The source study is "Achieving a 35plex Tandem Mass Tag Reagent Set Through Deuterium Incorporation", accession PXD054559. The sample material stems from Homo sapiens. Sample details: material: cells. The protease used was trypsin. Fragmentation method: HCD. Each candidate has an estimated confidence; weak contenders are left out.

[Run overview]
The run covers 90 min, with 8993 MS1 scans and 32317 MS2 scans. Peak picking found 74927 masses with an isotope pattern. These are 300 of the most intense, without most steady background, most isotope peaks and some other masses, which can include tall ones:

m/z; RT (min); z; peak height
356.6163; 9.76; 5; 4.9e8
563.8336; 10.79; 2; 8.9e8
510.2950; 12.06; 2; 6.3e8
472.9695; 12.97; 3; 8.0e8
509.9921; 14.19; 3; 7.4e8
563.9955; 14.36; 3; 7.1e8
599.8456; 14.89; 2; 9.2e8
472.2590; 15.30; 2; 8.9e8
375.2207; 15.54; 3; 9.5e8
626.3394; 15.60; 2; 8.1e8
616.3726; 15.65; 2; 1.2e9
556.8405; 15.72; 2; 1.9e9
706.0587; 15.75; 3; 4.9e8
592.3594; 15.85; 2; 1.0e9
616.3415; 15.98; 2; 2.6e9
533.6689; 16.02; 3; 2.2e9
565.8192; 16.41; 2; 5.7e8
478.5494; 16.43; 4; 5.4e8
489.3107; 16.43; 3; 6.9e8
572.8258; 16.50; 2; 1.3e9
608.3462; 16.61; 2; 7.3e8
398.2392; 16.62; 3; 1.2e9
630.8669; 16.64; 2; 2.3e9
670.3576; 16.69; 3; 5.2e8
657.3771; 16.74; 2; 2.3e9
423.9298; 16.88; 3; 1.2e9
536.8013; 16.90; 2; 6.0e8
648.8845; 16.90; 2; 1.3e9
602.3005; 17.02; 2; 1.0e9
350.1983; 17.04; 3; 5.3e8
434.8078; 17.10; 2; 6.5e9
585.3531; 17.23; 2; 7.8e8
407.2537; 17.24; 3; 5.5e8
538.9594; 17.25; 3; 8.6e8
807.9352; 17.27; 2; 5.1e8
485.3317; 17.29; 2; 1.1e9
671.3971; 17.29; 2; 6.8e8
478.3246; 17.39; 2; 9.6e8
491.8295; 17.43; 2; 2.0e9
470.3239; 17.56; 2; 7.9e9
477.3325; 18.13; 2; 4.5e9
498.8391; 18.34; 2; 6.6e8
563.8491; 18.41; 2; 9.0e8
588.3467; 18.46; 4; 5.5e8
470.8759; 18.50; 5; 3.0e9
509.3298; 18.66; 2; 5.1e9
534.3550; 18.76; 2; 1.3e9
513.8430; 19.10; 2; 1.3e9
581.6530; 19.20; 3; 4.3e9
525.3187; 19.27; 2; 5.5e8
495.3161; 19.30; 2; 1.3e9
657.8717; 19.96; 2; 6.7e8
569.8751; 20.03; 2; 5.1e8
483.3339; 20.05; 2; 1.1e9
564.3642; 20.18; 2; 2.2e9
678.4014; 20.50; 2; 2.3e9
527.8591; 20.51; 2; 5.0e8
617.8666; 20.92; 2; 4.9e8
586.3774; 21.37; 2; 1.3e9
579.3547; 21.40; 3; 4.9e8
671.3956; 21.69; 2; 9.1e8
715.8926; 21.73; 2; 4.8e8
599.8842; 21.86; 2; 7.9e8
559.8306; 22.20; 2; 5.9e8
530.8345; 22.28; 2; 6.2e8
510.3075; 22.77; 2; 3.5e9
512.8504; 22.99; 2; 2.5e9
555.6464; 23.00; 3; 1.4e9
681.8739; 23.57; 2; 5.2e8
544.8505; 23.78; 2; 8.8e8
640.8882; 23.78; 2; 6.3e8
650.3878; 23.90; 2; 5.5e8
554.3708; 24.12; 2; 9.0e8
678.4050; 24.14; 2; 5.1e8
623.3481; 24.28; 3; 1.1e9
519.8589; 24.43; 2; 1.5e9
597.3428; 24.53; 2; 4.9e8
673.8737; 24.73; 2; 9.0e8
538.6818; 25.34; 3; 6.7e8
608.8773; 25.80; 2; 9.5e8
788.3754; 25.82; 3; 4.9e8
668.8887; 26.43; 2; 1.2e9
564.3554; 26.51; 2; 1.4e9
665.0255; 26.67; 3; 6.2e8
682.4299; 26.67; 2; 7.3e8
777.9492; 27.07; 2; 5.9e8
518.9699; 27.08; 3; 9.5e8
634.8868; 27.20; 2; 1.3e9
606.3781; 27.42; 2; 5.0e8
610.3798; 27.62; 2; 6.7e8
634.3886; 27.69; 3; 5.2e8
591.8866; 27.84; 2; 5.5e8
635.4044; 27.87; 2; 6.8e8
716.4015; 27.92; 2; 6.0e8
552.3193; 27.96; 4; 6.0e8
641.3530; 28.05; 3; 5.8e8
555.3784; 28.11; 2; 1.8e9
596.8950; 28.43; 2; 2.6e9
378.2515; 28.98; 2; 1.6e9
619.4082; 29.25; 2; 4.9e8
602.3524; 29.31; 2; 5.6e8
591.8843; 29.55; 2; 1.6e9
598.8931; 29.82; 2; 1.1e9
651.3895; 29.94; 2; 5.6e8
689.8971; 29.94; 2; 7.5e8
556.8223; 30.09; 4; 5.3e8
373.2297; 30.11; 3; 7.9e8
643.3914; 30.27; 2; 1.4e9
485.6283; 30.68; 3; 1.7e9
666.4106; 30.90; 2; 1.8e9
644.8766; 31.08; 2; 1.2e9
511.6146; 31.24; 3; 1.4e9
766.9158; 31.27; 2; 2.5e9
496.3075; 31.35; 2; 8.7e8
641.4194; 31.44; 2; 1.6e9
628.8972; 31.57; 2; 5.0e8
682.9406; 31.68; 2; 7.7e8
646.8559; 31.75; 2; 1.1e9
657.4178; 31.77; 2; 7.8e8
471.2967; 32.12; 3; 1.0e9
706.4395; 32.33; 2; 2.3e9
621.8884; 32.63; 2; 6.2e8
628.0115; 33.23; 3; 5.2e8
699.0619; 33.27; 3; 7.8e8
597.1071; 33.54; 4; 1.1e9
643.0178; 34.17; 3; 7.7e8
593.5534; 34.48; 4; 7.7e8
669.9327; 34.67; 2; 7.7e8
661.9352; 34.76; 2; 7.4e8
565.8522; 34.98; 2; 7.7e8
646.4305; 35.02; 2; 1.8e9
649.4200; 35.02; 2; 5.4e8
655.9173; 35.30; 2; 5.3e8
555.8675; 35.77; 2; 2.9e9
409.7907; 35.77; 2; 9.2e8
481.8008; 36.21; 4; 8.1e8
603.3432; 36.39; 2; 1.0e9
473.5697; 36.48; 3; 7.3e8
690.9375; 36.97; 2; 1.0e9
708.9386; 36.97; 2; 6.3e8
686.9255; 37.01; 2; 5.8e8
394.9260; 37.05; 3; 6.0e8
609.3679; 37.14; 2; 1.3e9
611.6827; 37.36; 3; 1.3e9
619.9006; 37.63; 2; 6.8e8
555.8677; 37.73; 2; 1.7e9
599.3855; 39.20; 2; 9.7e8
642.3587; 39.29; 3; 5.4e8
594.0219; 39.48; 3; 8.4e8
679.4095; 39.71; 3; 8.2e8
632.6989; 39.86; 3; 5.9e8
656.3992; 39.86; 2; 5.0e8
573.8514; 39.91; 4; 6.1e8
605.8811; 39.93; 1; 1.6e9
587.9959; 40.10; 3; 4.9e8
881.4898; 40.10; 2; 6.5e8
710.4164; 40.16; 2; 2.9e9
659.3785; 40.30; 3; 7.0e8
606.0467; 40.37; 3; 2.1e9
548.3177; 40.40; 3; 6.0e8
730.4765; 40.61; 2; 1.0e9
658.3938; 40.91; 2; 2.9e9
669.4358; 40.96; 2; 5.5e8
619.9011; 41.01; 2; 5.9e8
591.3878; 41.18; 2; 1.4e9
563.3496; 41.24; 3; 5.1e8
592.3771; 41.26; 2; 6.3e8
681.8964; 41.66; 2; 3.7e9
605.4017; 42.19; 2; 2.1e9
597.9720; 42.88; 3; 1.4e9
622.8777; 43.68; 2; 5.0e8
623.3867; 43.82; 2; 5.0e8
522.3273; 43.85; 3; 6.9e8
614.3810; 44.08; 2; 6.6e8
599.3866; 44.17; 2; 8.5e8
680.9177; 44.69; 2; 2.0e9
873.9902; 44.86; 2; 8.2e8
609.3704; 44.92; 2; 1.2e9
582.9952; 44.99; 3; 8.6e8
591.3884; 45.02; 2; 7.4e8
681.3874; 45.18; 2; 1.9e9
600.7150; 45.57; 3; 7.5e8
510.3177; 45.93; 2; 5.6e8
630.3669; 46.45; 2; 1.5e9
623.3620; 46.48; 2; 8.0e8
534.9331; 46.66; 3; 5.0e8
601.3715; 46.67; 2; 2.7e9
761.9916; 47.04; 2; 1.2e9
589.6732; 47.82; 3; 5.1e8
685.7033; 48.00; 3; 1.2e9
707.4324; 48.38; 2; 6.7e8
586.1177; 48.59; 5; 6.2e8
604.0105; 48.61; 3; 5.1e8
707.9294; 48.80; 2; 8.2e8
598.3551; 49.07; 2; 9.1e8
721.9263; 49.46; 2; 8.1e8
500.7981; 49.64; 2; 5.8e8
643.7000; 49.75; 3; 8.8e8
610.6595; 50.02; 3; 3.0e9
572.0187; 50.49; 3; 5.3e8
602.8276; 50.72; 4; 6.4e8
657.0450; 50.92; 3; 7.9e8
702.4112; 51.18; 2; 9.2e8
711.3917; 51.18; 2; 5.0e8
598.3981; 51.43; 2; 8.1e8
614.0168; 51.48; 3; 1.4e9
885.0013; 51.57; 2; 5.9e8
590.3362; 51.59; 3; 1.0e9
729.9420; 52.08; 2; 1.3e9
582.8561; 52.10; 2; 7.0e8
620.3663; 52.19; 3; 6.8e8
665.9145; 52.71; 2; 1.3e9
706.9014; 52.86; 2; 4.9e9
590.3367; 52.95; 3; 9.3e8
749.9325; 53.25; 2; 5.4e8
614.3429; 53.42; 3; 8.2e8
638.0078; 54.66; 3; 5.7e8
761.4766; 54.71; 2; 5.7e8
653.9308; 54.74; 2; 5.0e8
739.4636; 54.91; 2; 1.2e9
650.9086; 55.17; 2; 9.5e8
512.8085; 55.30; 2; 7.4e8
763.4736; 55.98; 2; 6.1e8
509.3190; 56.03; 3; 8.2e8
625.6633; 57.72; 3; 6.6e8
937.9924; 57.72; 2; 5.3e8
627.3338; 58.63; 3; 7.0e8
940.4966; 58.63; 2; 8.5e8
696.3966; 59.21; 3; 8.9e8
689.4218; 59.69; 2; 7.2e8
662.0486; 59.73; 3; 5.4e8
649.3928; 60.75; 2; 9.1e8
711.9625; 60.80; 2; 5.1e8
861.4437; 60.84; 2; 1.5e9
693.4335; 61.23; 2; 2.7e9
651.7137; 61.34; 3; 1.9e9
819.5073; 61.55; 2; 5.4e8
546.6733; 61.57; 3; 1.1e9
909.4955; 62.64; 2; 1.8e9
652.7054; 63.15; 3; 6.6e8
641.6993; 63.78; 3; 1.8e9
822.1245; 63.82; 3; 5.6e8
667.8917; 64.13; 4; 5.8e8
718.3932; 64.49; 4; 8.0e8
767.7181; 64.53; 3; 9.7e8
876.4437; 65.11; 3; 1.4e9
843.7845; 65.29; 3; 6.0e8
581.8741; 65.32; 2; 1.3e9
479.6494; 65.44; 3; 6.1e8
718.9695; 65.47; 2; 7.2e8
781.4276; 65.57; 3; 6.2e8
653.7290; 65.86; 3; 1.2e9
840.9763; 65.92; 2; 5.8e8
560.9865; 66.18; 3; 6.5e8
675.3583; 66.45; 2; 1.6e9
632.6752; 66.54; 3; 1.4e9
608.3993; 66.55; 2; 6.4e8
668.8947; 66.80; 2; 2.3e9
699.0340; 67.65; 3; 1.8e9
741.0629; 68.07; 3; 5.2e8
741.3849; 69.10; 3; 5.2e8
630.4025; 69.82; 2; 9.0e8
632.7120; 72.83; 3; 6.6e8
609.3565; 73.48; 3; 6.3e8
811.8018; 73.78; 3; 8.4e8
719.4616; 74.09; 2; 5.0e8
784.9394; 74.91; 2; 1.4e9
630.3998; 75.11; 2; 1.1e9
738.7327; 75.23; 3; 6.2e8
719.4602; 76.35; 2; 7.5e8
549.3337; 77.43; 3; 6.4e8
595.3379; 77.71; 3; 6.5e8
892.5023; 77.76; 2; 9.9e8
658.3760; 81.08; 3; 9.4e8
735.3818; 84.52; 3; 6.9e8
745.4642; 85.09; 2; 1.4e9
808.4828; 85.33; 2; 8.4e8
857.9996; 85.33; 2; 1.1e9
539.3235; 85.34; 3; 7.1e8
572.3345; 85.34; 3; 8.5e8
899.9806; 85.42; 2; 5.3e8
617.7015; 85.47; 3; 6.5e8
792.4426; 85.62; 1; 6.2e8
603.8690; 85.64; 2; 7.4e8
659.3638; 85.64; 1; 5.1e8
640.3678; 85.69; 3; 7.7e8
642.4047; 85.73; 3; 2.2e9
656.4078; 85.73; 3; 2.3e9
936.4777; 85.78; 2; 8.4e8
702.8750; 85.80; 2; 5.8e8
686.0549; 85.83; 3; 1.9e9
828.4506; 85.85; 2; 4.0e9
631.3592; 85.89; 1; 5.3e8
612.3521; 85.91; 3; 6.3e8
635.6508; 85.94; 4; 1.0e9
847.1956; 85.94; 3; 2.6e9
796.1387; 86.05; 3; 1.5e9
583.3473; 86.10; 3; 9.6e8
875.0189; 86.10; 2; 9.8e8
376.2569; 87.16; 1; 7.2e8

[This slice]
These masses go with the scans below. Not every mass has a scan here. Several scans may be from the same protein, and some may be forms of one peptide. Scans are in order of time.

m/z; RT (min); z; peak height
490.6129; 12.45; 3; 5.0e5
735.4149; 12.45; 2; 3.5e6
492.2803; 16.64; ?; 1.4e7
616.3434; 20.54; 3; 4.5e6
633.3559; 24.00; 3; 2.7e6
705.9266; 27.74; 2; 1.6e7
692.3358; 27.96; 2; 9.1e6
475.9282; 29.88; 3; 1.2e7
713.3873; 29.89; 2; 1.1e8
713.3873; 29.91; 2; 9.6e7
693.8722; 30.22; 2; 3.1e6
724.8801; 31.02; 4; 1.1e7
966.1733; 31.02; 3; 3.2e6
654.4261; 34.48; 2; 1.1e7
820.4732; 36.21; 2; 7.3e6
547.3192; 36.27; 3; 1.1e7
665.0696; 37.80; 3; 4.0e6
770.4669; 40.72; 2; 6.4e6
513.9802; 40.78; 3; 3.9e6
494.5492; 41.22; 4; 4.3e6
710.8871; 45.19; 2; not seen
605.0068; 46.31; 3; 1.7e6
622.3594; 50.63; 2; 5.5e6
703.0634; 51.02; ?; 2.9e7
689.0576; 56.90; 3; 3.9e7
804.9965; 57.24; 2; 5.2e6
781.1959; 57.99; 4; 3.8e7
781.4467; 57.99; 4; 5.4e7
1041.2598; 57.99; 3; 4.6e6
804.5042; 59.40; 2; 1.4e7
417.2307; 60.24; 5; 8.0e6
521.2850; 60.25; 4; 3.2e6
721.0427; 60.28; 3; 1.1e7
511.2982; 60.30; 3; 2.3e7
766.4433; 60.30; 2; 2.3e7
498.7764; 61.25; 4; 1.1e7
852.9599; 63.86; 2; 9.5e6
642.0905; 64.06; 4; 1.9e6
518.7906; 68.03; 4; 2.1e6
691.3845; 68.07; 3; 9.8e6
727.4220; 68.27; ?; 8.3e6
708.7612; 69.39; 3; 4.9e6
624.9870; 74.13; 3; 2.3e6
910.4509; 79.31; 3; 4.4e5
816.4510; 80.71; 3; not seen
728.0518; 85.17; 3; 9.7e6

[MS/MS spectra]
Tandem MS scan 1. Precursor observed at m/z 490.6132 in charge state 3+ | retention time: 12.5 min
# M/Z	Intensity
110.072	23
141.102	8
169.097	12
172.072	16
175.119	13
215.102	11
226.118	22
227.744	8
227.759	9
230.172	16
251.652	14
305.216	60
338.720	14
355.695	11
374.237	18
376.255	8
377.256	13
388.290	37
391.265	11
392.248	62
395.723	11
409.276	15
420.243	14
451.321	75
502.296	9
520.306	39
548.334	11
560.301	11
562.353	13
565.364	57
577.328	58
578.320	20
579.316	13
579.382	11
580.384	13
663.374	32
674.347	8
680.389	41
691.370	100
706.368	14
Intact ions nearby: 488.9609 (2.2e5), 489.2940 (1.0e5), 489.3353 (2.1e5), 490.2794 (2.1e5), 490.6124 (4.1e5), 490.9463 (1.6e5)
Ranked matches:
  [TMTpro]-SQGNVDNK[TMTpro] (firm)
Peak identities: 451.321 [y1], 565.364 [y2], 680.389 [y3], 392.248 [b1], 520.306 [b2], 577.328 [b3], 691.370 [b4], 548.334 [y2-NH3], 502.296 [b2-H2O], 560.301 [b3-NH3], 674.347 [b4-NH3], 663.374 [a4], 172.072 [internal GN], 215.102 [internal VD], 305.216 [cleaved tag]

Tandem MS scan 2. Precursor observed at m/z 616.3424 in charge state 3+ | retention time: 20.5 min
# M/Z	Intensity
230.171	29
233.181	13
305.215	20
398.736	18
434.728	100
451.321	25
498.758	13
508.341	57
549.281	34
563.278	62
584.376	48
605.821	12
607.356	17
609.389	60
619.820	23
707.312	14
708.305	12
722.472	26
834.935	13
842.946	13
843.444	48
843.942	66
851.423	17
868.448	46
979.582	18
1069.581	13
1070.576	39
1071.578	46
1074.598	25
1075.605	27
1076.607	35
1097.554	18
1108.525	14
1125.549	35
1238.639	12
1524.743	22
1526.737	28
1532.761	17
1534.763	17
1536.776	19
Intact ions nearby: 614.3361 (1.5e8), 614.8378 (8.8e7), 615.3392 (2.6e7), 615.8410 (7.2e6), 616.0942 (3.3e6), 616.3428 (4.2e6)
Ranked matches:
  [TMTpro]-RYEDQELTGK[TMTpro] (firm)
Peak identities: 451.321 [y1], 508.341 [y2], 609.389 [y3], 722.472 [y4], 979.582 [y6], 868.448 [b4], 434.728 [b4^2], 498.758 [b5^2], 1125.549 [b6], 563.278 [b6^2], 1238.639 [b7], 619.820 [b7^2], 607.356 [b2-NH3], 851.423 [b4-NH3], 1108.525 [b6-NH3], 1097.554 [a6], 305.215 [cleaved tag]

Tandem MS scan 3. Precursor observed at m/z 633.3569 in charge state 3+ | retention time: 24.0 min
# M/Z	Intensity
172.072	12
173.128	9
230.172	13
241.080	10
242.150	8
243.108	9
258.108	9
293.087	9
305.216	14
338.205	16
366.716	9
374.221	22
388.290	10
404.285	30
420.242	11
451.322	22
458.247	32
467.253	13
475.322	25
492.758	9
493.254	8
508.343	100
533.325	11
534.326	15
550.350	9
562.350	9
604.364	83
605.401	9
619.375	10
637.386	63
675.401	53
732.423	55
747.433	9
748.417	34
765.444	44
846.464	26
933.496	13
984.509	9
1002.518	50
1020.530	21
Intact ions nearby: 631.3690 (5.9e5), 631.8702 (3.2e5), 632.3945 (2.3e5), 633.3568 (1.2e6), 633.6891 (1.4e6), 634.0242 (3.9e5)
Ranked matches:
  [TMTpro]-VAEAGNSSIQEGK[TMTpro] (firm)
Peak identities: 451.322 [y1], 508.343 [y2], 637.386 [y3], 765.444 [y4], 404.285 [b1], 475.322 [b2], 604.364 [b3], 675.401 [b4], 732.423 [b5], 846.464 [b6], 933.496 [b7], 1020.530 [b8], 619.375 [y3-H2O], 747.433 [y4-H2O], 748.417 [y4-NH3], 374.221 [y4-H2O^2], 1002.518 [b8-H2O], 172.072 [internal GN], 242.150 [internal IQ], 243.108 [internal AGN], 258.108 [internal QE], 305.216 [cleaved tag]

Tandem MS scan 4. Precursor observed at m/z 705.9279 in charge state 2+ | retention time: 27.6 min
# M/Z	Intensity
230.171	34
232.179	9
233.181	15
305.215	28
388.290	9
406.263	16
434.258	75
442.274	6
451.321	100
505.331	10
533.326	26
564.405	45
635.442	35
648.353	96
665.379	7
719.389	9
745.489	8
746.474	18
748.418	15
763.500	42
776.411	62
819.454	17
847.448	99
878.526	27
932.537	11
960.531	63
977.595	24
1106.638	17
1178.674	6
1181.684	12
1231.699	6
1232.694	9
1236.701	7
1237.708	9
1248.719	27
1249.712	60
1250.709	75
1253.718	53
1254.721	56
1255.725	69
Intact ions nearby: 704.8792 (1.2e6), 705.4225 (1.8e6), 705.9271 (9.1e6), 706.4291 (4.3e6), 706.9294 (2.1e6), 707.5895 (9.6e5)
Ranked matches:
  [TMTpro]-EVDQAIK[TMTpro] (firm)
Peak identities: 451.321 [y1], 564.405 [y2], 635.442 [y3], 763.500 [y4], 878.526 [y5], 977.595 [y6], 434.258 [b1], 533.326 [b2], 648.353 [b3], 776.411 [b4], 847.448 [b5], 960.531 [b6], 745.489 [y4-H2O], 746.474 [y4-NH3], 406.263 [a1], 505.331 [a2], 748.418 [a4], 819.454 [a5], 932.537 [a6], 305.215 [cleaved tag]

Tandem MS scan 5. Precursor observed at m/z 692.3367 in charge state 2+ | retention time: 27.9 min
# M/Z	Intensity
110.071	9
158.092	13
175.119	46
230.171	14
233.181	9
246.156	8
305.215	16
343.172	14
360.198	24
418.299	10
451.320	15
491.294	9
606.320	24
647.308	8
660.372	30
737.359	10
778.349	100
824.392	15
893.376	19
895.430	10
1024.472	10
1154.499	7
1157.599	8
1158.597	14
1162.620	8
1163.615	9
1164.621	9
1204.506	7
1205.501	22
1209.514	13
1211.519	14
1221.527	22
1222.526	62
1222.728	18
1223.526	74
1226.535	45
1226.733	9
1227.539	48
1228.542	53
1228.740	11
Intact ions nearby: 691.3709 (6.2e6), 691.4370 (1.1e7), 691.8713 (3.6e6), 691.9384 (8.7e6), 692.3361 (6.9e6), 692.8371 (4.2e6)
Ranked matches:
  [TMTpro]-WDMSAENAR (firm)
Peak identities: 175.119 [y1], 246.156 [y2], 360.198 [y3], 647.308 [y6], 778.349 [y7], 893.376 [y8], 491.294 [b1], 606.320 [b2], 737.359 [b3], 824.392 [b4], 895.430 [b5], 1024.472 [b6], 158.092 [y1-NH3], 343.172 [y3-NH3], 305.215 [cleaved tag]

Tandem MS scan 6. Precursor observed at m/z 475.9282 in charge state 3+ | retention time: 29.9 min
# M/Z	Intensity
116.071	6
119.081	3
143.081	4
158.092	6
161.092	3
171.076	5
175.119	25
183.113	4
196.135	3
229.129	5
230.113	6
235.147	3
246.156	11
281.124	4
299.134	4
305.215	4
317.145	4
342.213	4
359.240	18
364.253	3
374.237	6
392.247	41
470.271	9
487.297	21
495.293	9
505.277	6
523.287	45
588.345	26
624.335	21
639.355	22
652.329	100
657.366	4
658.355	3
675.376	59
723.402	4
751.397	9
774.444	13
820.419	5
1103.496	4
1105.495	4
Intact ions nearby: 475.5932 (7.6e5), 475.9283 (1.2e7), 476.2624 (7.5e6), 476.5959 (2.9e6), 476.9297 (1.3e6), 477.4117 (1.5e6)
Ranked matches:
  [TMTpro]-SMEVSTQLAR (firm)
Peak identities: 175.119 [y1], 246.156 [y2], 359.240 [y3], 487.297 [y4], 588.345 [y5], 675.376 [y6], 774.444 [y7], 392.247 [b1], 523.287 [b2], 652.329 [b3], 751.397 [b4], 158.092 [y1-NH3], 229.129 [y2-NH3], 342.213 [y3-NH3], 470.271 [y4-NH3], 657.366 [y6-H2O], 658.355 [y6-NH3], 505.277 [b2-H2O], 820.419 [b5-H2O], 364.253 [a1], 495.293 [a2], 624.335 [a3], 723.402 [a4], 230.113 [internal TQ], 299.134 [internal STQ-H2O], 317.145 [internal STQ], 305.215 [cleaved tag]

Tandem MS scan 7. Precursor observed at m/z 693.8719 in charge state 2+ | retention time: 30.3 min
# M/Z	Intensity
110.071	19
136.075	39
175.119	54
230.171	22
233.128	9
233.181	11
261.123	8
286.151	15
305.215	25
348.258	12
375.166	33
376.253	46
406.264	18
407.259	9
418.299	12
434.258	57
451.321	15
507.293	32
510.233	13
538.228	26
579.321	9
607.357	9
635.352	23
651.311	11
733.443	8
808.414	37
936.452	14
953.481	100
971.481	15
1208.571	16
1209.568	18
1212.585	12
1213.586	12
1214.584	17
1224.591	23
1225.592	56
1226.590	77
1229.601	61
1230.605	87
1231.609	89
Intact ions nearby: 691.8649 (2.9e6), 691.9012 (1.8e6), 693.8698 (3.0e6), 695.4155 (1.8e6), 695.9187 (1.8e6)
Ranked matches:
  [TMTpro]-EPYNYLQR (firm)
Peak identities: 175.119 [y1], 579.321 [y4], 953.481 [y7], 434.258 [b1], 808.414 [b4], 971.481 [b5], 286.151 [y2-NH3], 936.452 [y7-NH3], 406.264 [a1], 375.166 [internal PYN], 538.228 [internal PYNY], 651.311 [internal PYNYL], 136.075 [imm(Y)], 305.215 [cleaved tag]

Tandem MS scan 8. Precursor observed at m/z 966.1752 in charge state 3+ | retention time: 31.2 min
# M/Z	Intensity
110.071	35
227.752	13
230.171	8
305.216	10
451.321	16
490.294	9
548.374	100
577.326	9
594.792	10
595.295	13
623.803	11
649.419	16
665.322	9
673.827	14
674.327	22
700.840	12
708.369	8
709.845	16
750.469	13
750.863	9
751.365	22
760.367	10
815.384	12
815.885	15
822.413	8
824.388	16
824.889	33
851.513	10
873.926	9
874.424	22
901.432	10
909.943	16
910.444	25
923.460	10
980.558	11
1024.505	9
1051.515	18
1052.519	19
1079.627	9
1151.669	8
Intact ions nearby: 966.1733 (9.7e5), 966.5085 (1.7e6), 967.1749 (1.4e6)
Ranked matches:
  [TMTpro]-NASMNTQHGTATEVAVETTTPK[TMTpro] (firm)
Peak identities: 451.321 [y1], 548.374 [y2], 649.419 [y3], 750.469 [y4], 851.513 [y5], 980.558 [y6], 1079.627 [y7], 490.294 [b2], 577.326 [b3], 708.369 [b4], 822.413 [b5], 923.460 [b6], 1051.515 [b7], 594.792 [b8^2], 673.827 [b10^2], 824.388 [b13^2], 873.926 [b14^2], 700.840 [b11-NH3^2], 750.863 [b12-H2O^2], 815.384 [b13-H2O^2], 815.885 [b13-NH3^2], 110.071 [imm(H)], 305.216 [cleaved tag], 595.295 [b8^2 iso1], 674.327 [b10^2 iso1], 1052.519 [b7 iso1]

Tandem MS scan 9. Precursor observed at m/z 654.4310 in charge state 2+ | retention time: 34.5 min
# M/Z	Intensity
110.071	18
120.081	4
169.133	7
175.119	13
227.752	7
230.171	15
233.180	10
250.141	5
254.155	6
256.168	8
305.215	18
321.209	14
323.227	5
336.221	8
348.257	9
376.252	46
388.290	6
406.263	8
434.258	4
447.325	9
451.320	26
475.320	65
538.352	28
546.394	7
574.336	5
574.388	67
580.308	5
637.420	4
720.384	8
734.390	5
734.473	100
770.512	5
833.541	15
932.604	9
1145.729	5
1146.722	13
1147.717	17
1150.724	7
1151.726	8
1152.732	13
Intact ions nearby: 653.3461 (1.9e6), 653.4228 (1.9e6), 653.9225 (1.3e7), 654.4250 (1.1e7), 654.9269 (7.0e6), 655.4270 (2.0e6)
Ranked matches:
  [TMTpro]-AVVPVSK[TMTpro] (good)
Peak identities: 451.320 [y1], 538.352 [y2], 637.420 [y3], 734.473 [y4], 833.541 [y5], 932.604 [y6], 376.252 [b1], 475.320 [b2], 574.388 [b3], 770.512 [b5], 348.257 [a1], 447.325 [a2], 546.394 [a3], 305.215 [cleaved tag]

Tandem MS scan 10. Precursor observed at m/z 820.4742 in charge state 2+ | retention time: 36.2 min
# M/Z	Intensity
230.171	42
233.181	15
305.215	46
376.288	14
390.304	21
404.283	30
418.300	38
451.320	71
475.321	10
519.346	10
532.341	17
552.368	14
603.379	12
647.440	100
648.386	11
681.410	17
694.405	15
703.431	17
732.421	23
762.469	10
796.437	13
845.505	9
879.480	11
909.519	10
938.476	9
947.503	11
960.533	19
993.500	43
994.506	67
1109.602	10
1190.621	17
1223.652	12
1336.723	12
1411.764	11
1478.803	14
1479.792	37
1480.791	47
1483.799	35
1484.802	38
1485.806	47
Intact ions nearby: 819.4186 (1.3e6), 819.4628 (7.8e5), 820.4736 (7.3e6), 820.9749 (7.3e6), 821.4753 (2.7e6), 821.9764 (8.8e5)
Ranked matches:
  [TMTpro]-ITETEDPVK[TMTpro] (firm)
Peak identities: 451.320 [y1], 647.440 [y3], 762.469 [y4], 418.300 [b1], 519.346 [b2], 648.386 [b3], 993.500 [b6], 390.304 [a1], 305.215 [cleaved tag]
Likely interfering peptide: [TMTpro]-GILDEDNEK[TMTpro] [z=2] - 475.321 [b2], 694.405 [y3], 703.431 [b4], 938.476 [y5], 947.503 [b6]

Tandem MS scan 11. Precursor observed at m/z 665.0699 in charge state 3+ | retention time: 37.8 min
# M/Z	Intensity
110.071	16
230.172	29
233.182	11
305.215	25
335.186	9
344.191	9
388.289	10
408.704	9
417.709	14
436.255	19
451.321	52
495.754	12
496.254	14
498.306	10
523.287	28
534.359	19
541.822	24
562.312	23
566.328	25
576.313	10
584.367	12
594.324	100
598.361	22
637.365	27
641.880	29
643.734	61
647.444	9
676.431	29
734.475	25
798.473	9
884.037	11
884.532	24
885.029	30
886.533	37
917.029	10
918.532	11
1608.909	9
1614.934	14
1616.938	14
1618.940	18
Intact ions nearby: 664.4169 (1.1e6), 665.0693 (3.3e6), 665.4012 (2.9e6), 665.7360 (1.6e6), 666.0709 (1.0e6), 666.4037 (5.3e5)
Ranked matches:
  [TMTpro]-K[TMTpro]EESISLM[Oxidation]K[TMTpro] (good)
Peak identities: 451.321 [y1], 598.361 [y2], 798.473 [y4], 498.306 [b3^2], 541.822 [b4^2], 641.880 [b6^2], 534.359 [y2-CH4SO], 647.444 [y3-CH4SO], 734.475 [y4-CH4SO], 643.734 [p-CH4SO^3], 305.215 [cleaved tag]

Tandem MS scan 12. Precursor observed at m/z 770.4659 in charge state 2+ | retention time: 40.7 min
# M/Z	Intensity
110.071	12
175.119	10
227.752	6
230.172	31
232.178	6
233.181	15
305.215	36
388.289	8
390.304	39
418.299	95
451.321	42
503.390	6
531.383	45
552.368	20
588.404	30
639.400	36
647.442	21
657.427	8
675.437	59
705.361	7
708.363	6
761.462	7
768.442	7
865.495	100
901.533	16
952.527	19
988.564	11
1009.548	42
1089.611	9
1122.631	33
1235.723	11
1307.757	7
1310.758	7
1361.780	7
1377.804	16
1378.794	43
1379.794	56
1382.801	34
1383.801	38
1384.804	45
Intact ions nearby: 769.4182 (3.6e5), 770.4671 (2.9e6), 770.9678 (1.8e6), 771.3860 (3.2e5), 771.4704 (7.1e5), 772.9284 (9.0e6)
Ranked matches:
  [TMTpro]-LLGSPESTK[TMTpro] (firm)
Peak identities: 451.321 [y1], 552.368 [y2], 639.400 [y3], 768.442 [y4], 865.495 [y5], 952.527 [y6], 1009.548 [y7], 1122.631 [y8], 418.299 [b1], 531.383 [b2], 588.404 [b3], 675.437 [b4], 901.533 [b6], 988.564 [b7], 1089.611 [b8], 657.427 [b4-H2O], 390.304 [a1], 503.390 [a2], 647.442 [a4], 761.462 [p-H2O^2], 305.215 [cleaved tag]

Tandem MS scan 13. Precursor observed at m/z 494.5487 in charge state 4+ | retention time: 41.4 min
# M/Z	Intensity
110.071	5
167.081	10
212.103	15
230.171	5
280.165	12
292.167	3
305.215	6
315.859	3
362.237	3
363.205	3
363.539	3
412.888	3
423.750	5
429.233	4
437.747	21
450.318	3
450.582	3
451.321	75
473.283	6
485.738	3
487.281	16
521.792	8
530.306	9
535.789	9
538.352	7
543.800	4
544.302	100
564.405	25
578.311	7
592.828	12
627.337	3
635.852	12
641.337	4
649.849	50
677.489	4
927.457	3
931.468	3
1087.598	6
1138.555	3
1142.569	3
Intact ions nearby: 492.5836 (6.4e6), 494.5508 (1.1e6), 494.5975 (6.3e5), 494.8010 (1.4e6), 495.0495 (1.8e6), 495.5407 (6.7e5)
Ranked matches:
  [TMTpro]-HRFEVNPNLIK[TMTpro] (firm)
Peak identities: 451.321 [y1], 564.405 [y2], 677.489 [y3], 437.747 [b4^2], 292.167 [b4^3], 487.281 [b5^2], 1087.598 [b6], 544.302 [b6^2], 363.205 [b6^3], 592.828 [b7^2], 649.849 [b8^2], 429.233 [b4-NH3^2], 535.789 [b6-NH3^2], 641.337 [b8-NH3^2], 212.103 [internal NP], 110.071 [imm(H)], 305.215 [cleaved tag], 363.539 [b6^3 iso1]

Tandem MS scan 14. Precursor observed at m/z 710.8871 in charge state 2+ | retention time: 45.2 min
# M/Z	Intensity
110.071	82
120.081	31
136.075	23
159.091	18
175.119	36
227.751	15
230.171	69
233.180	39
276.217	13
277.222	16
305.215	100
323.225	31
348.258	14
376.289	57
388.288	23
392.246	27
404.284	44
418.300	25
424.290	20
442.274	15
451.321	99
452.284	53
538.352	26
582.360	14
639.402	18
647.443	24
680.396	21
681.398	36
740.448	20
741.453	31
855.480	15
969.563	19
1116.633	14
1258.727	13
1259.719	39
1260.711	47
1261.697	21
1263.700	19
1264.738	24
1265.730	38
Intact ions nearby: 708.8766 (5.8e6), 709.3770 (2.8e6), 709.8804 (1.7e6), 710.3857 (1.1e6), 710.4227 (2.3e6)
Ranked matches: none found

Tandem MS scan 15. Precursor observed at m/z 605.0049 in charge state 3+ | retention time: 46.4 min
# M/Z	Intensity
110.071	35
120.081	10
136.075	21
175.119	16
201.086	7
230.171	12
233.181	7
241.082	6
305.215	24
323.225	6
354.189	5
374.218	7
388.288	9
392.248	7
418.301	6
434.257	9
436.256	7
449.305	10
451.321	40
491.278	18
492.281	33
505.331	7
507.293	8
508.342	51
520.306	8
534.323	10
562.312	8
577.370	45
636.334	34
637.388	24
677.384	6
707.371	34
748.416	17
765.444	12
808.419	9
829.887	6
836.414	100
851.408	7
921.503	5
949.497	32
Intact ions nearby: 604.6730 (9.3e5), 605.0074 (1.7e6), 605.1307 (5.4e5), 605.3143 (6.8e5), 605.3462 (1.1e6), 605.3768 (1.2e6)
Ranked matches:
  [TMTpro]-MAEAELVQEGK[TMTpro] (firm)
Peak identities: 451.321 [y1], 508.342 [y2], 637.388 [y3], 765.444 [y4], 436.256 [b1], 507.293 [b2], 636.334 [b3], 707.371 [b4], 836.414 [b5], 949.497 [b6], 748.416 [y4-NH3], 374.218 [y4-H2O^2], 808.419 [a5], 921.503 [a6], 201.086 [internal AE], 305.215 [cleaved tag]

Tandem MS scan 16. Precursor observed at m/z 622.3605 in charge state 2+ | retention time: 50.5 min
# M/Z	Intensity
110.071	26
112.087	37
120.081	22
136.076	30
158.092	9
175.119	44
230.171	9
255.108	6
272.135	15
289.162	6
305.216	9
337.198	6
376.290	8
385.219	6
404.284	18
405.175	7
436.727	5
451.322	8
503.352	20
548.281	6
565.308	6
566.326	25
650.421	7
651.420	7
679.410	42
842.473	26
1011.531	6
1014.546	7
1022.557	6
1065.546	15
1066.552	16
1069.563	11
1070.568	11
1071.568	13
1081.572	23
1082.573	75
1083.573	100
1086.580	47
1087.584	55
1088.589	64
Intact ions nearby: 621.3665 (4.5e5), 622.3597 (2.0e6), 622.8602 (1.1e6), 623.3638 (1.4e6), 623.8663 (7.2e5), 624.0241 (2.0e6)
Ranked matches:
  [TMTpro]-GGFLYLNR (firm)
Peak identities: 175.119 [y1], 289.162 [y2], 565.308 [y4], 566.326 [b3], 679.410 [b4], 842.473 [b5], 158.092 [y1-NH3], 272.135 [y2-NH3], 385.219 [y3-NH3], 548.281 [y4-NH3], 651.420 [a4], 112.087 [imm(R-NH3)], 120.081 [imm(F)], 136.076 [imm(Y)], 305.216 [cleaved tag]

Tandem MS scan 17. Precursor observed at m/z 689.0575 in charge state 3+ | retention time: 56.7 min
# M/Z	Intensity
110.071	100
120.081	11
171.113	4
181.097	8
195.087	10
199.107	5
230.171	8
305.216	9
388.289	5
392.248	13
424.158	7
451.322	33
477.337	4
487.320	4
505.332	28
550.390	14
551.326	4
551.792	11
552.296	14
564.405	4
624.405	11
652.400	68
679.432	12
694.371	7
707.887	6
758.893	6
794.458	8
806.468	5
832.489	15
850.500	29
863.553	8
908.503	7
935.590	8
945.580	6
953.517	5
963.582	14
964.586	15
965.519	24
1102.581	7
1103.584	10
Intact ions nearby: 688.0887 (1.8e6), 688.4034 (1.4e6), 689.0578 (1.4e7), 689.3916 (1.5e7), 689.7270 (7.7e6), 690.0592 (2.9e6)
Ranked matches:
  [TMTpro]-SLFPTIHGNDEVK[TMTpro] (firm)
Peak identities: 451.322 [y1], 550.390 [y2], 679.432 [y3], 794.458 [y4], 908.503 [y5], 965.519 [y6], 1102.581 [y7], 551.792 [y7^2], 392.248 [b1], 505.332 [b2], 652.400 [b3], 850.500 [b5], 963.582 [b6], 487.320 [b2-H2O], 832.489 [b5-H2O], 945.580 [b6-H2O], 477.337 [a2], 624.405 [a3], 935.590 [a6], 171.113 [internal PT-CO], 181.097 [internal PT-H2O], 195.087 [internal HG], 199.107 [internal PT], 424.158 [internal HGND], 110.071 [imm(H)], 120.081 [imm(F)], 305.216 [cleaved tag], 552.296 [y7^2 iso1], 964.586 [b6 iso1]

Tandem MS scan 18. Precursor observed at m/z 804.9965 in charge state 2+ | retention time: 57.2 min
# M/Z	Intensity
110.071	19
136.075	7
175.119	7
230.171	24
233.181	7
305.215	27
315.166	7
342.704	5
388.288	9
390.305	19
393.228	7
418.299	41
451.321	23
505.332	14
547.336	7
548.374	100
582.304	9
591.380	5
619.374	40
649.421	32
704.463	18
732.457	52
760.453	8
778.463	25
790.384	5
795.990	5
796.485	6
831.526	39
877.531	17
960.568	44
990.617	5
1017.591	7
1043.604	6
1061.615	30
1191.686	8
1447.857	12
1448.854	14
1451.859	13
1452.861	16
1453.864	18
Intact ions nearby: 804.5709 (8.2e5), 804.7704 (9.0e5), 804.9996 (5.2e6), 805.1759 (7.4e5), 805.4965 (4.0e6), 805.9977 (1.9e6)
Ranked matches:
  [TMTpro]-LSNLVETPK[TMTpro] (firm)
Peak identities: 451.321 [y1], 548.374 [y2], 649.421 [y3], 778.463 [y4], 877.531 [y5], 990.617 [y6], 1191.686 [y8], 418.299 [b1], 505.332 [b2], 619.374 [b3], 732.457 [b4], 831.526 [b5], 960.568 [b6], 1061.615 [b7], 760.453 [y4-H2O], 1043.604 [b7-H2O], 390.305 [a1], 591.380 [a3], 704.463 [a4], 795.990 [p-H2O^2], 796.485 [p-NH3^2], 315.166 [internal SNL], 305.215 [cleaved tag]

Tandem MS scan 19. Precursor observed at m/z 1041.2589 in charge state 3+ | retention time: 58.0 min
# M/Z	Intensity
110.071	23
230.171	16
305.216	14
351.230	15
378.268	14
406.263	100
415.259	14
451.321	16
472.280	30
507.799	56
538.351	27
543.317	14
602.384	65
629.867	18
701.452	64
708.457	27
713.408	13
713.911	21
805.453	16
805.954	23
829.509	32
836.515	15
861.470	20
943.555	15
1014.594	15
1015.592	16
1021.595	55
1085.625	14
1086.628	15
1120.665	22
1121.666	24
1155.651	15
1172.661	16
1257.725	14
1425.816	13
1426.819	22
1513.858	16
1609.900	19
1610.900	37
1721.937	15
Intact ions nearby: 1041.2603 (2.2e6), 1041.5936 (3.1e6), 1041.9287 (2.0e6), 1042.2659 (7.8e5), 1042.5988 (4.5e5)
Ranked matches:
  [TMTpro]-TPVVQNAASIVQPSPAHVGQQGLSK[TMTpro] (firm)
Peak identities: 451.321 [y1], 538.351 [y2], 708.457 [y4], 836.515 [y5], 1021.595 [y7], 1120.665 [y8], 1257.725 [y9], 1425.816 [y11], 713.408 [y11^2], 805.453 [y13^2], 406.263 [b1], 602.384 [b3], 701.452 [b4], 829.509 [b5], 943.555 [b6], 1014.594 [b7], 1085.625 [b8], 1172.661 [b9], 378.268 [a1], 110.071 [imm(H)], 305.216 [cleaved tag], 713.911 [y11^2 iso1], 805.954 [y13^2 iso1], 1015.592 [b7 iso1], 1086.628 [b8 iso1], 1121.666 [y8 iso1], 1426.819 [y11 iso1]

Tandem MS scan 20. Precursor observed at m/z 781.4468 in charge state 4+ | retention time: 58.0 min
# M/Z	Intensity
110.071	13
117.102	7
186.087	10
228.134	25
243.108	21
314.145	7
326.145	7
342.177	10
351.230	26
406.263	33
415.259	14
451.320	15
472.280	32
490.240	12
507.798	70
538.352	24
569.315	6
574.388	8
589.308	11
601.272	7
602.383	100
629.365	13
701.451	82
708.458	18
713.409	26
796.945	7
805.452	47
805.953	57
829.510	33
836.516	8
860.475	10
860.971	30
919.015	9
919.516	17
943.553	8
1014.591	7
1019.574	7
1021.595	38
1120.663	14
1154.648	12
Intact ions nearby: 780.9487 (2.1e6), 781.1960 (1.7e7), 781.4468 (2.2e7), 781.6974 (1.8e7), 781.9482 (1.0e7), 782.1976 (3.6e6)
Ranked matches:
  [TMTpro]-TPVVQNAASIVQPSPAHVGQQGLSK[TMTpro] picked at isotope +1 (firm)
Peak identities: 451.320 [y1], 538.352 [y2], 708.458 [y4], 836.516 [y5], 1021.595 [y7], 1120.663 [y8], 629.365 [y9^2], 713.409 [y11^2], 805.452 [y13^2], 919.015 [y15^2], 406.263 [b1], 602.383 [b3], 701.451 [b4], 829.510 [b5], 943.553 [b6], 1014.591 [b7], 796.945 [y13-NH3^2], 860.475 [y14-H2O^2], 860.971 [y14-NH3^2], 1154.648 [b9-H2O], 574.388 [a3], 186.087 [internal NA], 228.134 [internal VQ], 243.108 [internal QN], 314.145 [internal QNA], 342.177 [internal VQN], 490.240 [internal PSPAH], 589.308 [internal PSPAHV], 110.071 [imm(H)], 805.953 [y13^2 iso1], 919.516 [y15^2 iso1]

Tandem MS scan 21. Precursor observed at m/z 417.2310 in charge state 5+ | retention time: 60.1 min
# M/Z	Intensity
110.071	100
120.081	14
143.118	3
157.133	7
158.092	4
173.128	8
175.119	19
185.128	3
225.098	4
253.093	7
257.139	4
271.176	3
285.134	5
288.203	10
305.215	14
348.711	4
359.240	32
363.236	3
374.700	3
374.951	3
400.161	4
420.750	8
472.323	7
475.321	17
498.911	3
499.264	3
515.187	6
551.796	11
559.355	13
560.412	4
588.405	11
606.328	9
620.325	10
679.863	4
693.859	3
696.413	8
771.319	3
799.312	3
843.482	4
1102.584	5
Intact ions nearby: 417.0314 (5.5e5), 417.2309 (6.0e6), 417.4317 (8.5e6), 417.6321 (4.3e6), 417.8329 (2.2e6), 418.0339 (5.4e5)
Ranked matches:
  [TMTpro]-LGLHDFDHFHSLAIR (firm)
Peak identities: 175.119 [y1], 288.203 [y2], 359.240 [y3], 472.323 [y4], 559.355 [y5], 696.413 [y6], 348.711 [y6^2], 843.482 [y7], 498.911 [y12^3], 475.321 [b2], 588.405 [b3], 363.236 [b4^2], 420.750 [b5^2], 1102.584 [b7], 551.796 [b7^2], 620.325 [b8^2], 693.859 [b9^2], 158.092 [y1-NH3], 271.176 [y2-NH3], 560.412 [a3], 157.133 [internal LA-CO], 185.128 [internal LA], 225.098 [internal HS], 253.093 [internal HD], 257.139 [internal HF-CO], 285.134 [internal HF], 400.161 [internal HDF], 515.187 [internal HDFD], 110.071 [imm(H)], 120.081 [imm(F)], 305.215 [cleaved tag]

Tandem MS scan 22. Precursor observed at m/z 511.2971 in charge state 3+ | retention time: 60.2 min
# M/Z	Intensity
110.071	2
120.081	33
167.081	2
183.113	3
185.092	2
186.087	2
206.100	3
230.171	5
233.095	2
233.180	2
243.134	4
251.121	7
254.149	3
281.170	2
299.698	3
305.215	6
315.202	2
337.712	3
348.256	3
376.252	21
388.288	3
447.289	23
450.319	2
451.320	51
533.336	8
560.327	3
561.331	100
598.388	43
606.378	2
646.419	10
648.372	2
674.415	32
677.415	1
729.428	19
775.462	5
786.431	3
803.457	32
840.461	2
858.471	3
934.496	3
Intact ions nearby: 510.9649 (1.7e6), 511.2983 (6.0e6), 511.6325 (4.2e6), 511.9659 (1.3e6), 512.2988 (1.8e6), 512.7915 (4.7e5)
Ranked matches:
  [TMTpro]-AANLEMFK[TMTpro] (firm)
Peak identities: 451.320 [y1], 598.388 [y2], 299.698 [y2^2], 729.428 [y3], 858.471 [y4], 376.252 [b1], 447.289 [b2], 561.331 [b3], 674.415 [b4], 803.457 [b5], 934.496 [b6], 840.461 [y4-H2O], 786.431 [b5-NH3], 348.256 [a1], 533.336 [a3], 646.419 [a4], 775.462 [a5], 186.087 [internal AN], 243.134 [internal LE], 120.081 [imm(F)], 305.215 [cleaved tag]

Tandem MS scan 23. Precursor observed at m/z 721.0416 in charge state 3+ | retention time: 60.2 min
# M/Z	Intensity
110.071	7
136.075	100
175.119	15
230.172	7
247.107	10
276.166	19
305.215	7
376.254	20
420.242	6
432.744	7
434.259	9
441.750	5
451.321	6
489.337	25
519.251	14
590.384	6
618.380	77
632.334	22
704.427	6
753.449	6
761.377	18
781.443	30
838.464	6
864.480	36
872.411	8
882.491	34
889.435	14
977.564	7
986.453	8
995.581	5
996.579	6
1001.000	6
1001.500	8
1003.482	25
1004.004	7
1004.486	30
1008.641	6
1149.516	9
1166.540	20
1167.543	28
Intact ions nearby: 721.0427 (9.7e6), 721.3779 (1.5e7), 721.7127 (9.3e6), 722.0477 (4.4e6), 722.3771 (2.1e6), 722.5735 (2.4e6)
Ranked matches:
  [TMTpro]-ALEYTIYNQELNETR (firm)
Peak identities: 175.119 [y1], 276.166 [y2], 519.251 [y4], 632.334 [y5], 761.377 [y6], 889.435 [y7], 1003.482 [y8], 1166.540 [y9], 376.254 [b1], 489.337 [b2], 618.380 [b3], 781.443 [b4], 882.491 [b5], 995.581 [b6], 872.411 [y7-NH3], 986.453 [y8-NH3], 1149.516 [y9-NH3], 864.480 [b5-H2O], 977.564 [b6-H2O], 590.384 [a3], 753.449 [a4], 136.075 [imm(Y)], 305.215 [cleaved tag], 996.579 [b6 iso1], 1004.486 [y8 iso1], 1167.543 [y9 iso1]

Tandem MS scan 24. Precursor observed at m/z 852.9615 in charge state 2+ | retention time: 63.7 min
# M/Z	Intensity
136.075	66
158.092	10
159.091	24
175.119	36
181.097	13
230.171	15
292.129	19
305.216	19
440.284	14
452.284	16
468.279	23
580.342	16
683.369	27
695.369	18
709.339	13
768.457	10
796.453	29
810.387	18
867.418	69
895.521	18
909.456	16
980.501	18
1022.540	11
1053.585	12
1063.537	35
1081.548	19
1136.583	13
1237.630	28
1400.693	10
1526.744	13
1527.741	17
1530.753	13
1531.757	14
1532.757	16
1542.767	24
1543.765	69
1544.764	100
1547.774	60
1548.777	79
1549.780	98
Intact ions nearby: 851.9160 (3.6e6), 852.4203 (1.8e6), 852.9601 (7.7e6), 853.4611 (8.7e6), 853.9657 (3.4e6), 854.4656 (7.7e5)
Ranked matches:
  [TMTpro]-YTNLVTGWQYR (good)
Peak identities: 175.119 [y1], 709.339 [y5], 810.387 [y6], 909.456 [y7], 1022.540 [y8], 1136.583 [y9], 1237.630 [y10], 468.279 [b1], 683.369 [b3], 796.453 [b4], 895.521 [b5], 1053.585 [b7], 158.092 [y1-NH3], 440.284 [a1], 768.457 [a4], 136.075 [imm(Y)], 159.091 [imm(W)], 305.216 [cleaved tag]

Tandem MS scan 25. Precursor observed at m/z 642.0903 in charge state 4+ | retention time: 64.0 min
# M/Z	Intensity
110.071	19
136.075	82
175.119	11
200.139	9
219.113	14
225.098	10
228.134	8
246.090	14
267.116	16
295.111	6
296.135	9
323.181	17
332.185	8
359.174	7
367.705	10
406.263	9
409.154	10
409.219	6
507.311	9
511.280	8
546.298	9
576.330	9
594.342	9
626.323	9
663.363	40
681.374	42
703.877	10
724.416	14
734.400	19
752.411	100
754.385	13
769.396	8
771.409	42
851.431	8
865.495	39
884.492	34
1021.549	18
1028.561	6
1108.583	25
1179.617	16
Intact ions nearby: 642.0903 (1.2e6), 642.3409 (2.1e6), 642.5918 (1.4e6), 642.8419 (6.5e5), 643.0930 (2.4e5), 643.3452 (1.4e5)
Ranked matches:
  [TMTpro]-TTSSAIYMNLASHIQPGTVNR (firm)
Peak identities: 175.119 [y1], 546.298 [y5], 771.409 [y7], 884.492 [y8], 1021.549 [y9], 511.280 [y9^2], 1108.583 [y10], 1179.617 [y11], 703.877 [y13^2], 769.396 [y14^2], 406.263 [b1], 507.311 [b2], 594.342 [b3], 681.374 [b4], 752.411 [b5], 865.495 [b6], 1028.561 [b7], 626.323 [y6-NH3], 754.385 [y7-NH3], 576.330 [b3-H2O], 663.363 [b4-H2O], 734.400 [b5-H2O], 724.416 [a5], 200.139 [internal NL-CO], 225.098 [internal SH], 228.134 [internal NL], 246.090 [internal MN], 267.116 [internal YM-CO], 295.111 [internal YM], 296.135 [internal ASH], 359.174 [internal MNL], 409.154 [internal YMN], 409.219 [internal LASH], 110.071 [imm(H)], 136.075 [imm(Y)]

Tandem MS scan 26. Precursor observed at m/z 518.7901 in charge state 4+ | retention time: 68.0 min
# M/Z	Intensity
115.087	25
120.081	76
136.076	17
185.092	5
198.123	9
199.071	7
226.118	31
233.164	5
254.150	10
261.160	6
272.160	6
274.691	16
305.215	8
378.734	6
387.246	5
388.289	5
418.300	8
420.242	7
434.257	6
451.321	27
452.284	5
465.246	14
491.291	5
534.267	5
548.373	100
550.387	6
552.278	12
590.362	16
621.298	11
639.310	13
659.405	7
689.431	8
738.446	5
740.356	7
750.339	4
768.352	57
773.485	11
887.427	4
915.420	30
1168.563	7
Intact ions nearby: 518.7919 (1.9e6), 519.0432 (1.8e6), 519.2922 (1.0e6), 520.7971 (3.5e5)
Ranked matches:
  [TMTpro]-C[Carbamidomethyl]SSEFLASLPQPK[TMTpro] (firm)
Peak identities: 451.321 [y1], 548.373 [y2], 274.691 [y2^2], 773.485 [y4], 387.246 [y4^2], 465.246 [b1], 552.278 [b2], 639.310 [b3], 768.352 [b4], 915.420 [b5], 659.405 [y3-NH3], 378.734 [y4-NH3^2], 534.267 [b2-H2O], 621.298 [b3-H2O], 750.339 [b4-H2O], 1168.563 [b8-H2O], 740.356 [a4], 887.427 [a5], 198.123 [internal PQ-CO], 226.118 [internal PQ], 233.164 [internal FL-CO], 254.150 [internal LAS-H2O], 261.160 [internal FL], 272.160 [internal LAS], 120.081 [imm(F)], 305.215 [cleaved tag]

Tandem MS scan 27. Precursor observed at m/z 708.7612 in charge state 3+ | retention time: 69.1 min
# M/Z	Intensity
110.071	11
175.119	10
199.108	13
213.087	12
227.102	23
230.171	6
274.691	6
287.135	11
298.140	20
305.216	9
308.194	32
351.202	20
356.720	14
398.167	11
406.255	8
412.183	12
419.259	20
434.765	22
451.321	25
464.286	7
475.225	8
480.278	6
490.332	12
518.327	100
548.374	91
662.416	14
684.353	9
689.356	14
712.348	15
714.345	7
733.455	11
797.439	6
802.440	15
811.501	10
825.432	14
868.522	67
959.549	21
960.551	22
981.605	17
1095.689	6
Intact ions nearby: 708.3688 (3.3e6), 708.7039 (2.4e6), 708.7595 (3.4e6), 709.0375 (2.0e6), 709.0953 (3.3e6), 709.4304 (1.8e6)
Ranked matches:
  [TMTpro]-NVPPVGILAPEANPK[TMTpro] (firm)
Peak identities: 451.321 [y1], 548.374 [y2], 274.691 [y2^2], 662.416 [y3], 733.455 [y4], 959.549 [y6], 480.278 [y6^2], 419.259 [b1], 518.327 [b2], 811.501 [b5], 868.522 [b6], 981.605 [b7], 490.332 [a2], 199.108 [internal PE-CO], 227.102 [internal PE], 298.140 [internal APE], 351.202 [internal PPVG], 412.183 [internal PEAN], 464.286 [internal PPVGI], 305.216 [cleaved tag], 960.551 [y6 iso1]

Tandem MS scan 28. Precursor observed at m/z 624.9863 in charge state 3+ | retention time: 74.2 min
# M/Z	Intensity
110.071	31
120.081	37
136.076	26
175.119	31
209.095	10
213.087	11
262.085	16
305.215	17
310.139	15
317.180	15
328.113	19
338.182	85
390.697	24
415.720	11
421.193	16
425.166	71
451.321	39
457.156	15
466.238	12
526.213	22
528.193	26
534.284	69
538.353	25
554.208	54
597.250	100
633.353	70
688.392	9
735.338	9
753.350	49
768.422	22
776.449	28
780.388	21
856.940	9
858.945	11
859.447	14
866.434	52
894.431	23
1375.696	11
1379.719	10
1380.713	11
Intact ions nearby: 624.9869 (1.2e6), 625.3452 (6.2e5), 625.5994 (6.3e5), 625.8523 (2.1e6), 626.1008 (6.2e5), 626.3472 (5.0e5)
Ranked matches:
  [TMTpro]-NDVM[Oxidation]NLLESAGFSR (firm)
Peak identities: 175.119 [y1], 466.238 [y4], 753.350 [y7], 866.434 [y8], 534.284 [b2], 633.353 [b3], 780.388 [b4], 894.431 [b5], 735.338 [y7-H2O], 120.081 [imm(F)], 305.215 [cleaved tag]

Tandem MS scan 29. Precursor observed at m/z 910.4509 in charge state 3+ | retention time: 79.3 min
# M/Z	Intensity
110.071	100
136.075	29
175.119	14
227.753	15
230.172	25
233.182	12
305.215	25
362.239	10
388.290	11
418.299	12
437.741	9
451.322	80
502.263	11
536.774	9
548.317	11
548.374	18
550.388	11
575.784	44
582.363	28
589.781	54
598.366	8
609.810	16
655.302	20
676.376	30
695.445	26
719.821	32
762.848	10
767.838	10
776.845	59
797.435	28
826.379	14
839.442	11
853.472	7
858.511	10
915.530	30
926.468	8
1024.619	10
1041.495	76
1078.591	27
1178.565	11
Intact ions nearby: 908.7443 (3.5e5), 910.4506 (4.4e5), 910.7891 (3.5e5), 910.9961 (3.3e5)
Ranked matches:
  [TMTpro]-GWQYSDHMENVYGYLMK[TMTpro] (firm)
Peak identities: 451.322 [y1], 582.363 [y2], 695.445 [y3], 858.511 [y4], 915.530 [y5], 1078.591 [y6], 362.239 [b1], 548.317 [b2], 676.376 [b3], 839.442 [b4], 926.468 [b5], 1041.495 [b6], 1178.565 [b7], 589.781 [b7^2], 655.302 [b8^2], 719.821 [b9^2], 776.845 [b10^2], 826.379 [b11^2], 767.838 [b10-H2O^2], 110.071 [imm(H)], 136.075 [imm(Y)], 305.215 [cleaved tag]

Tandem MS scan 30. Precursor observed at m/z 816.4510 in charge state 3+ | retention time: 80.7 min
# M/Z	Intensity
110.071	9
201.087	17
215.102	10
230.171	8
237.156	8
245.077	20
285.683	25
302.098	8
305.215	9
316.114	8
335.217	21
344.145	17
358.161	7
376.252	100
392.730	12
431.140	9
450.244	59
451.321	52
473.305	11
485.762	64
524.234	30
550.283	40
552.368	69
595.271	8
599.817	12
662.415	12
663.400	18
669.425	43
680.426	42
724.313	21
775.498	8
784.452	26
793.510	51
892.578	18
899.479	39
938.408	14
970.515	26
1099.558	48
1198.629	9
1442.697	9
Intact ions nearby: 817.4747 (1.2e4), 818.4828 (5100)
Ranked matches:
  [TMTpro]-APPVDDAEVDELVLQTK[TMTpro] (good)
Peak identities: 451.321 [y1], 552.368 [y2], 680.426 [y3], 793.510 [y4], 892.578 [y5], 376.252 [b1], 473.305 [b2], 669.425 [b4], 784.452 [b5], 899.479 [b6], 970.515 [b7], 1099.558 [b8], 1198.629 [b9], 1442.697 [b11], 662.415 [y3-H2O], 663.400 [y3-NH3], 775.498 [y4-H2O], 201.087 [internal AE], 215.102 [internal VD], 245.077 [internal DE], 302.098 [internal DDA], 316.114 [internal DAE], 344.145 [internal EVD], 358.161 [internal DEL], 431.140 [internal DDAE], 524.234 [internal PPVDD], 595.271 [internal PPVDDA], 305.215 [cleaved tag]

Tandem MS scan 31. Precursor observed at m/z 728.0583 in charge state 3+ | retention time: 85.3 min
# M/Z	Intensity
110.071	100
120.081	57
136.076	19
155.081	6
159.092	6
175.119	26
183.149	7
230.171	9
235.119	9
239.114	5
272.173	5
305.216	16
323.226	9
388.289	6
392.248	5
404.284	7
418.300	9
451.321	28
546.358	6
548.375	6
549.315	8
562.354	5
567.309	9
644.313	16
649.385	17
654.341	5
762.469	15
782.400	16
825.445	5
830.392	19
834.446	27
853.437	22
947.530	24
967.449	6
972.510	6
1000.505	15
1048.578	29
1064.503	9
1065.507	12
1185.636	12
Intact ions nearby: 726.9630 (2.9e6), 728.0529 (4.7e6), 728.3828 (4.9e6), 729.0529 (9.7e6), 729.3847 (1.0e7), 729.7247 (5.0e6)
Ranked matches:
  [TMTpro]-SIGSLLENPHWGPWER (good)
Peak identities: 175.119 [y1], 644.313 [y5], 830.392 [y6], 967.449 [y7], 1064.503 [y8], 392.248 [b1], 562.354 [b3], 649.385 [b4], 762.469 [b5], 110.071 [imm(H)], 159.092 [imm(W)], 305.216 [cleaved tag], 1065.507 [y8 iso1]

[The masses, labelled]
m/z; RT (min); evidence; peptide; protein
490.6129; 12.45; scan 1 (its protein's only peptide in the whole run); [TMTpro]-SQGNVDNK[TMTpro]; MORF4L2 (rests on one peptide)
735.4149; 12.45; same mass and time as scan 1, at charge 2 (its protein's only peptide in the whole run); [TMTpro]-SQGNVDNK[TMTpro]; MORF4L2 (rests on one peptide)
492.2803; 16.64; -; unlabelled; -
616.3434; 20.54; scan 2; [TMTpro]-RYEDQELTGK[TMTpro]; BAZ1B
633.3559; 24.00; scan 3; [TMTpro]-VAEAGNSSIQEGK[TMTpro]; EMSY
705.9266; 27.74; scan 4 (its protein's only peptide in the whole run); [TMTpro]-EVDQAIK[TMTpro]; TXNL4B (rests on one peptide)
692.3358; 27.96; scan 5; [TMTpro]-WDMSAENAR; BAZ1B
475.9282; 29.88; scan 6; [TMTpro]-SMEVSTQLAR; SMC3
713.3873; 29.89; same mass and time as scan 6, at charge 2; [TMTpro]-SMEVSTQLAR; SMC3
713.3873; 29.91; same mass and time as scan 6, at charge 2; [TMTpro]-SMEVSTQLAR; SMC3
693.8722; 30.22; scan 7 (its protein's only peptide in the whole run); [TMTpro]-EPYNYLQR; P3H3 (rests on one peptide)
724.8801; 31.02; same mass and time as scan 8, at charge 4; [TMTpro]-NASMNTQHGTATEVAVETTTPK[TMTpro]; BAZ1B
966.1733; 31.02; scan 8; [TMTpro]-NASMNTQHGTATEVAVETTTPK[TMTpro]; BAZ1B
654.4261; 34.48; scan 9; [TMTpro]-AVVPVSK[TMTpro]; EMSY
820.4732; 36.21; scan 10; [TMTpro]-ITETEDPVK[TMTpro]; CTPS2
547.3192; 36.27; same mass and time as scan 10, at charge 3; [TMTpro]-ITETEDPVK[TMTpro]; CTPS2
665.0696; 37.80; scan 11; [TMTpro]-K[TMTpro]EESISLM[Oxidation]K[TMTpro]; SMC3
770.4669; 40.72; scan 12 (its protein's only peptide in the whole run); [TMTpro]-LLGSPESTK[TMTpro]; RFT1 (rests on one peptide)
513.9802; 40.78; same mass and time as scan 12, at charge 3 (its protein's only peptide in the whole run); [TMTpro]-LLGSPESTK[TMTpro]; RFT1 (rests on one peptide)
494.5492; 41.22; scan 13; [TMTpro]-HRFEVNPNLIK[TMTpro]; CTPS2
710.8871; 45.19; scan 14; unlabelled; -
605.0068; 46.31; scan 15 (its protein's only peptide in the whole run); [TMTpro]-MAEAELVQEGK[TMTpro]; CASP14, a contaminant (rests on one peptide)
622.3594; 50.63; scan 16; [TMTpro]-GGFLYLNR; BAZ1B
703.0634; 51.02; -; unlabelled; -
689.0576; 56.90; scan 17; [TMTpro]-SLFPTIHGNDEVK[TMTpro]; MCM6
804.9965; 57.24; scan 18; [TMTpro]-LSNLVETPK[TMTpro]; PHF8
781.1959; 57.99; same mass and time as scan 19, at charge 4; [TMTpro]-TPVVQNAASIVQPSPAHVGQQGLSK[TMTpro]; GATAD2B
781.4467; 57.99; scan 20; [TMTpro]-TPVVQNAASIVQPSPAHVGQQGLSK[TMTpro] picked at isotope +1; GATAD2B
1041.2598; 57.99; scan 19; [TMTpro]-TPVVQNAASIVQPSPAHVGQQGLSK[TMTpro]; GATAD2B
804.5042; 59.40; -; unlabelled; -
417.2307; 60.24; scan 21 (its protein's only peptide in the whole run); [TMTpro]-LGLHDFDHFHSLAIR; BCDIN3D (rests on one peptide)
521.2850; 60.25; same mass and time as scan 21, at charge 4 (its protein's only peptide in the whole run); [TMTpro]-LGLHDFDHFHSLAIR; BCDIN3D (rests on one peptide)
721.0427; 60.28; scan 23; [TMTpro]-ALEYTIYNQELNETR; SMC3
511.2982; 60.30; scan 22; [TMTpro]-AANLEMFK[TMTpro]; GATAD2B
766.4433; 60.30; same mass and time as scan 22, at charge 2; [TMTpro]-AANLEMFK[TMTpro]; GATAD2B
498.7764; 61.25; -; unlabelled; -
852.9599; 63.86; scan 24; [TMTpro]-YTNLVTGWQYR; OSBPL11
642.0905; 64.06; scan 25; [TMTpro]-TTSSAIYMNLASHIQPGTVNR; GATAD2B
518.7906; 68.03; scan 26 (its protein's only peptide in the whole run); [TMTpro]-C[Carbamidomethyl]SSEFLASLPQPK[TMTpro]; SHPK (rests on one peptide)
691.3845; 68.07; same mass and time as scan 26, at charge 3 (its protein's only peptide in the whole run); [TMTpro]-C[Carbamidomethyl]SSEFLASLPQPK[TMTpro]; SHPK (rests on one peptide)
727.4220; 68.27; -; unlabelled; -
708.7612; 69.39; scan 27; [TMTpro]-NVPPVGILAPEANPK[TMTpro]; TCF20
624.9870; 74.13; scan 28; [TMTpro]-NDVM[Oxidation]NLLESAGFSR; SMC3
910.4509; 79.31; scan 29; [TMTpro]-GWQYSDHMENVYGYLMK[TMTpro]; OSBPL11
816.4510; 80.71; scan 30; [TMTpro]-APPVDDAEVDELVLQTK[TMTpro]; BAZ1B
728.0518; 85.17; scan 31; [TMTpro]-SIGSLLENPHWGPWER; TCF20

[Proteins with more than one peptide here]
- Scans 2, 5, 8, 16 and 30: 5 peptides of Tyrosine-protein kinase BAZ1B (BAZ1B, Q9UIG0). These scans cover residues 579-588, 646-653, 964-985, 1178-1186 and 1319-1335 of its 1483 residues.
- Scans 3 and 9: 2 peptides of BRCA2-interacting transcriptional repressor EMSY (EMSY, Q7Z589). These scans cover residues 223-229 and 698-710 of its 1322 residues.
- Scans 6, 11, 23 and 28: 4 peptides of Structural maintenance of chromosomes protein 3 (SMC3, Q9UQE7). These scans cover residues 119-132, 172-180, 222-236 and 635-644 of its 1217 residues.
- Scans 10 and 13: 2 peptides of CTP synthase 2 (CTPS2, Q9NRF8). These scans cover residues 345-353 and 480-490 of its 586 residues.
- Scans 19, 20, 22 and 25: 3 peptides of Transcriptional repressor p66-beta (GATAD2B, Q8WXI9). These scans cover residues 148-155, 200-224 and 311-331 of its 593 residues.
- Scans 24 and 29: 2 peptides of Oxysterol-binding protein-related protein 11 (OSBPL11, Q9BXB4). These scans cover residues 51-78 of its 747 residues.
- Scans 27 and 31: 2 peptides of Transcription factor 20 (TCF20, Q9UGU0). These scans cover residues 807-822 and 1496-1510 of its 1960 residues.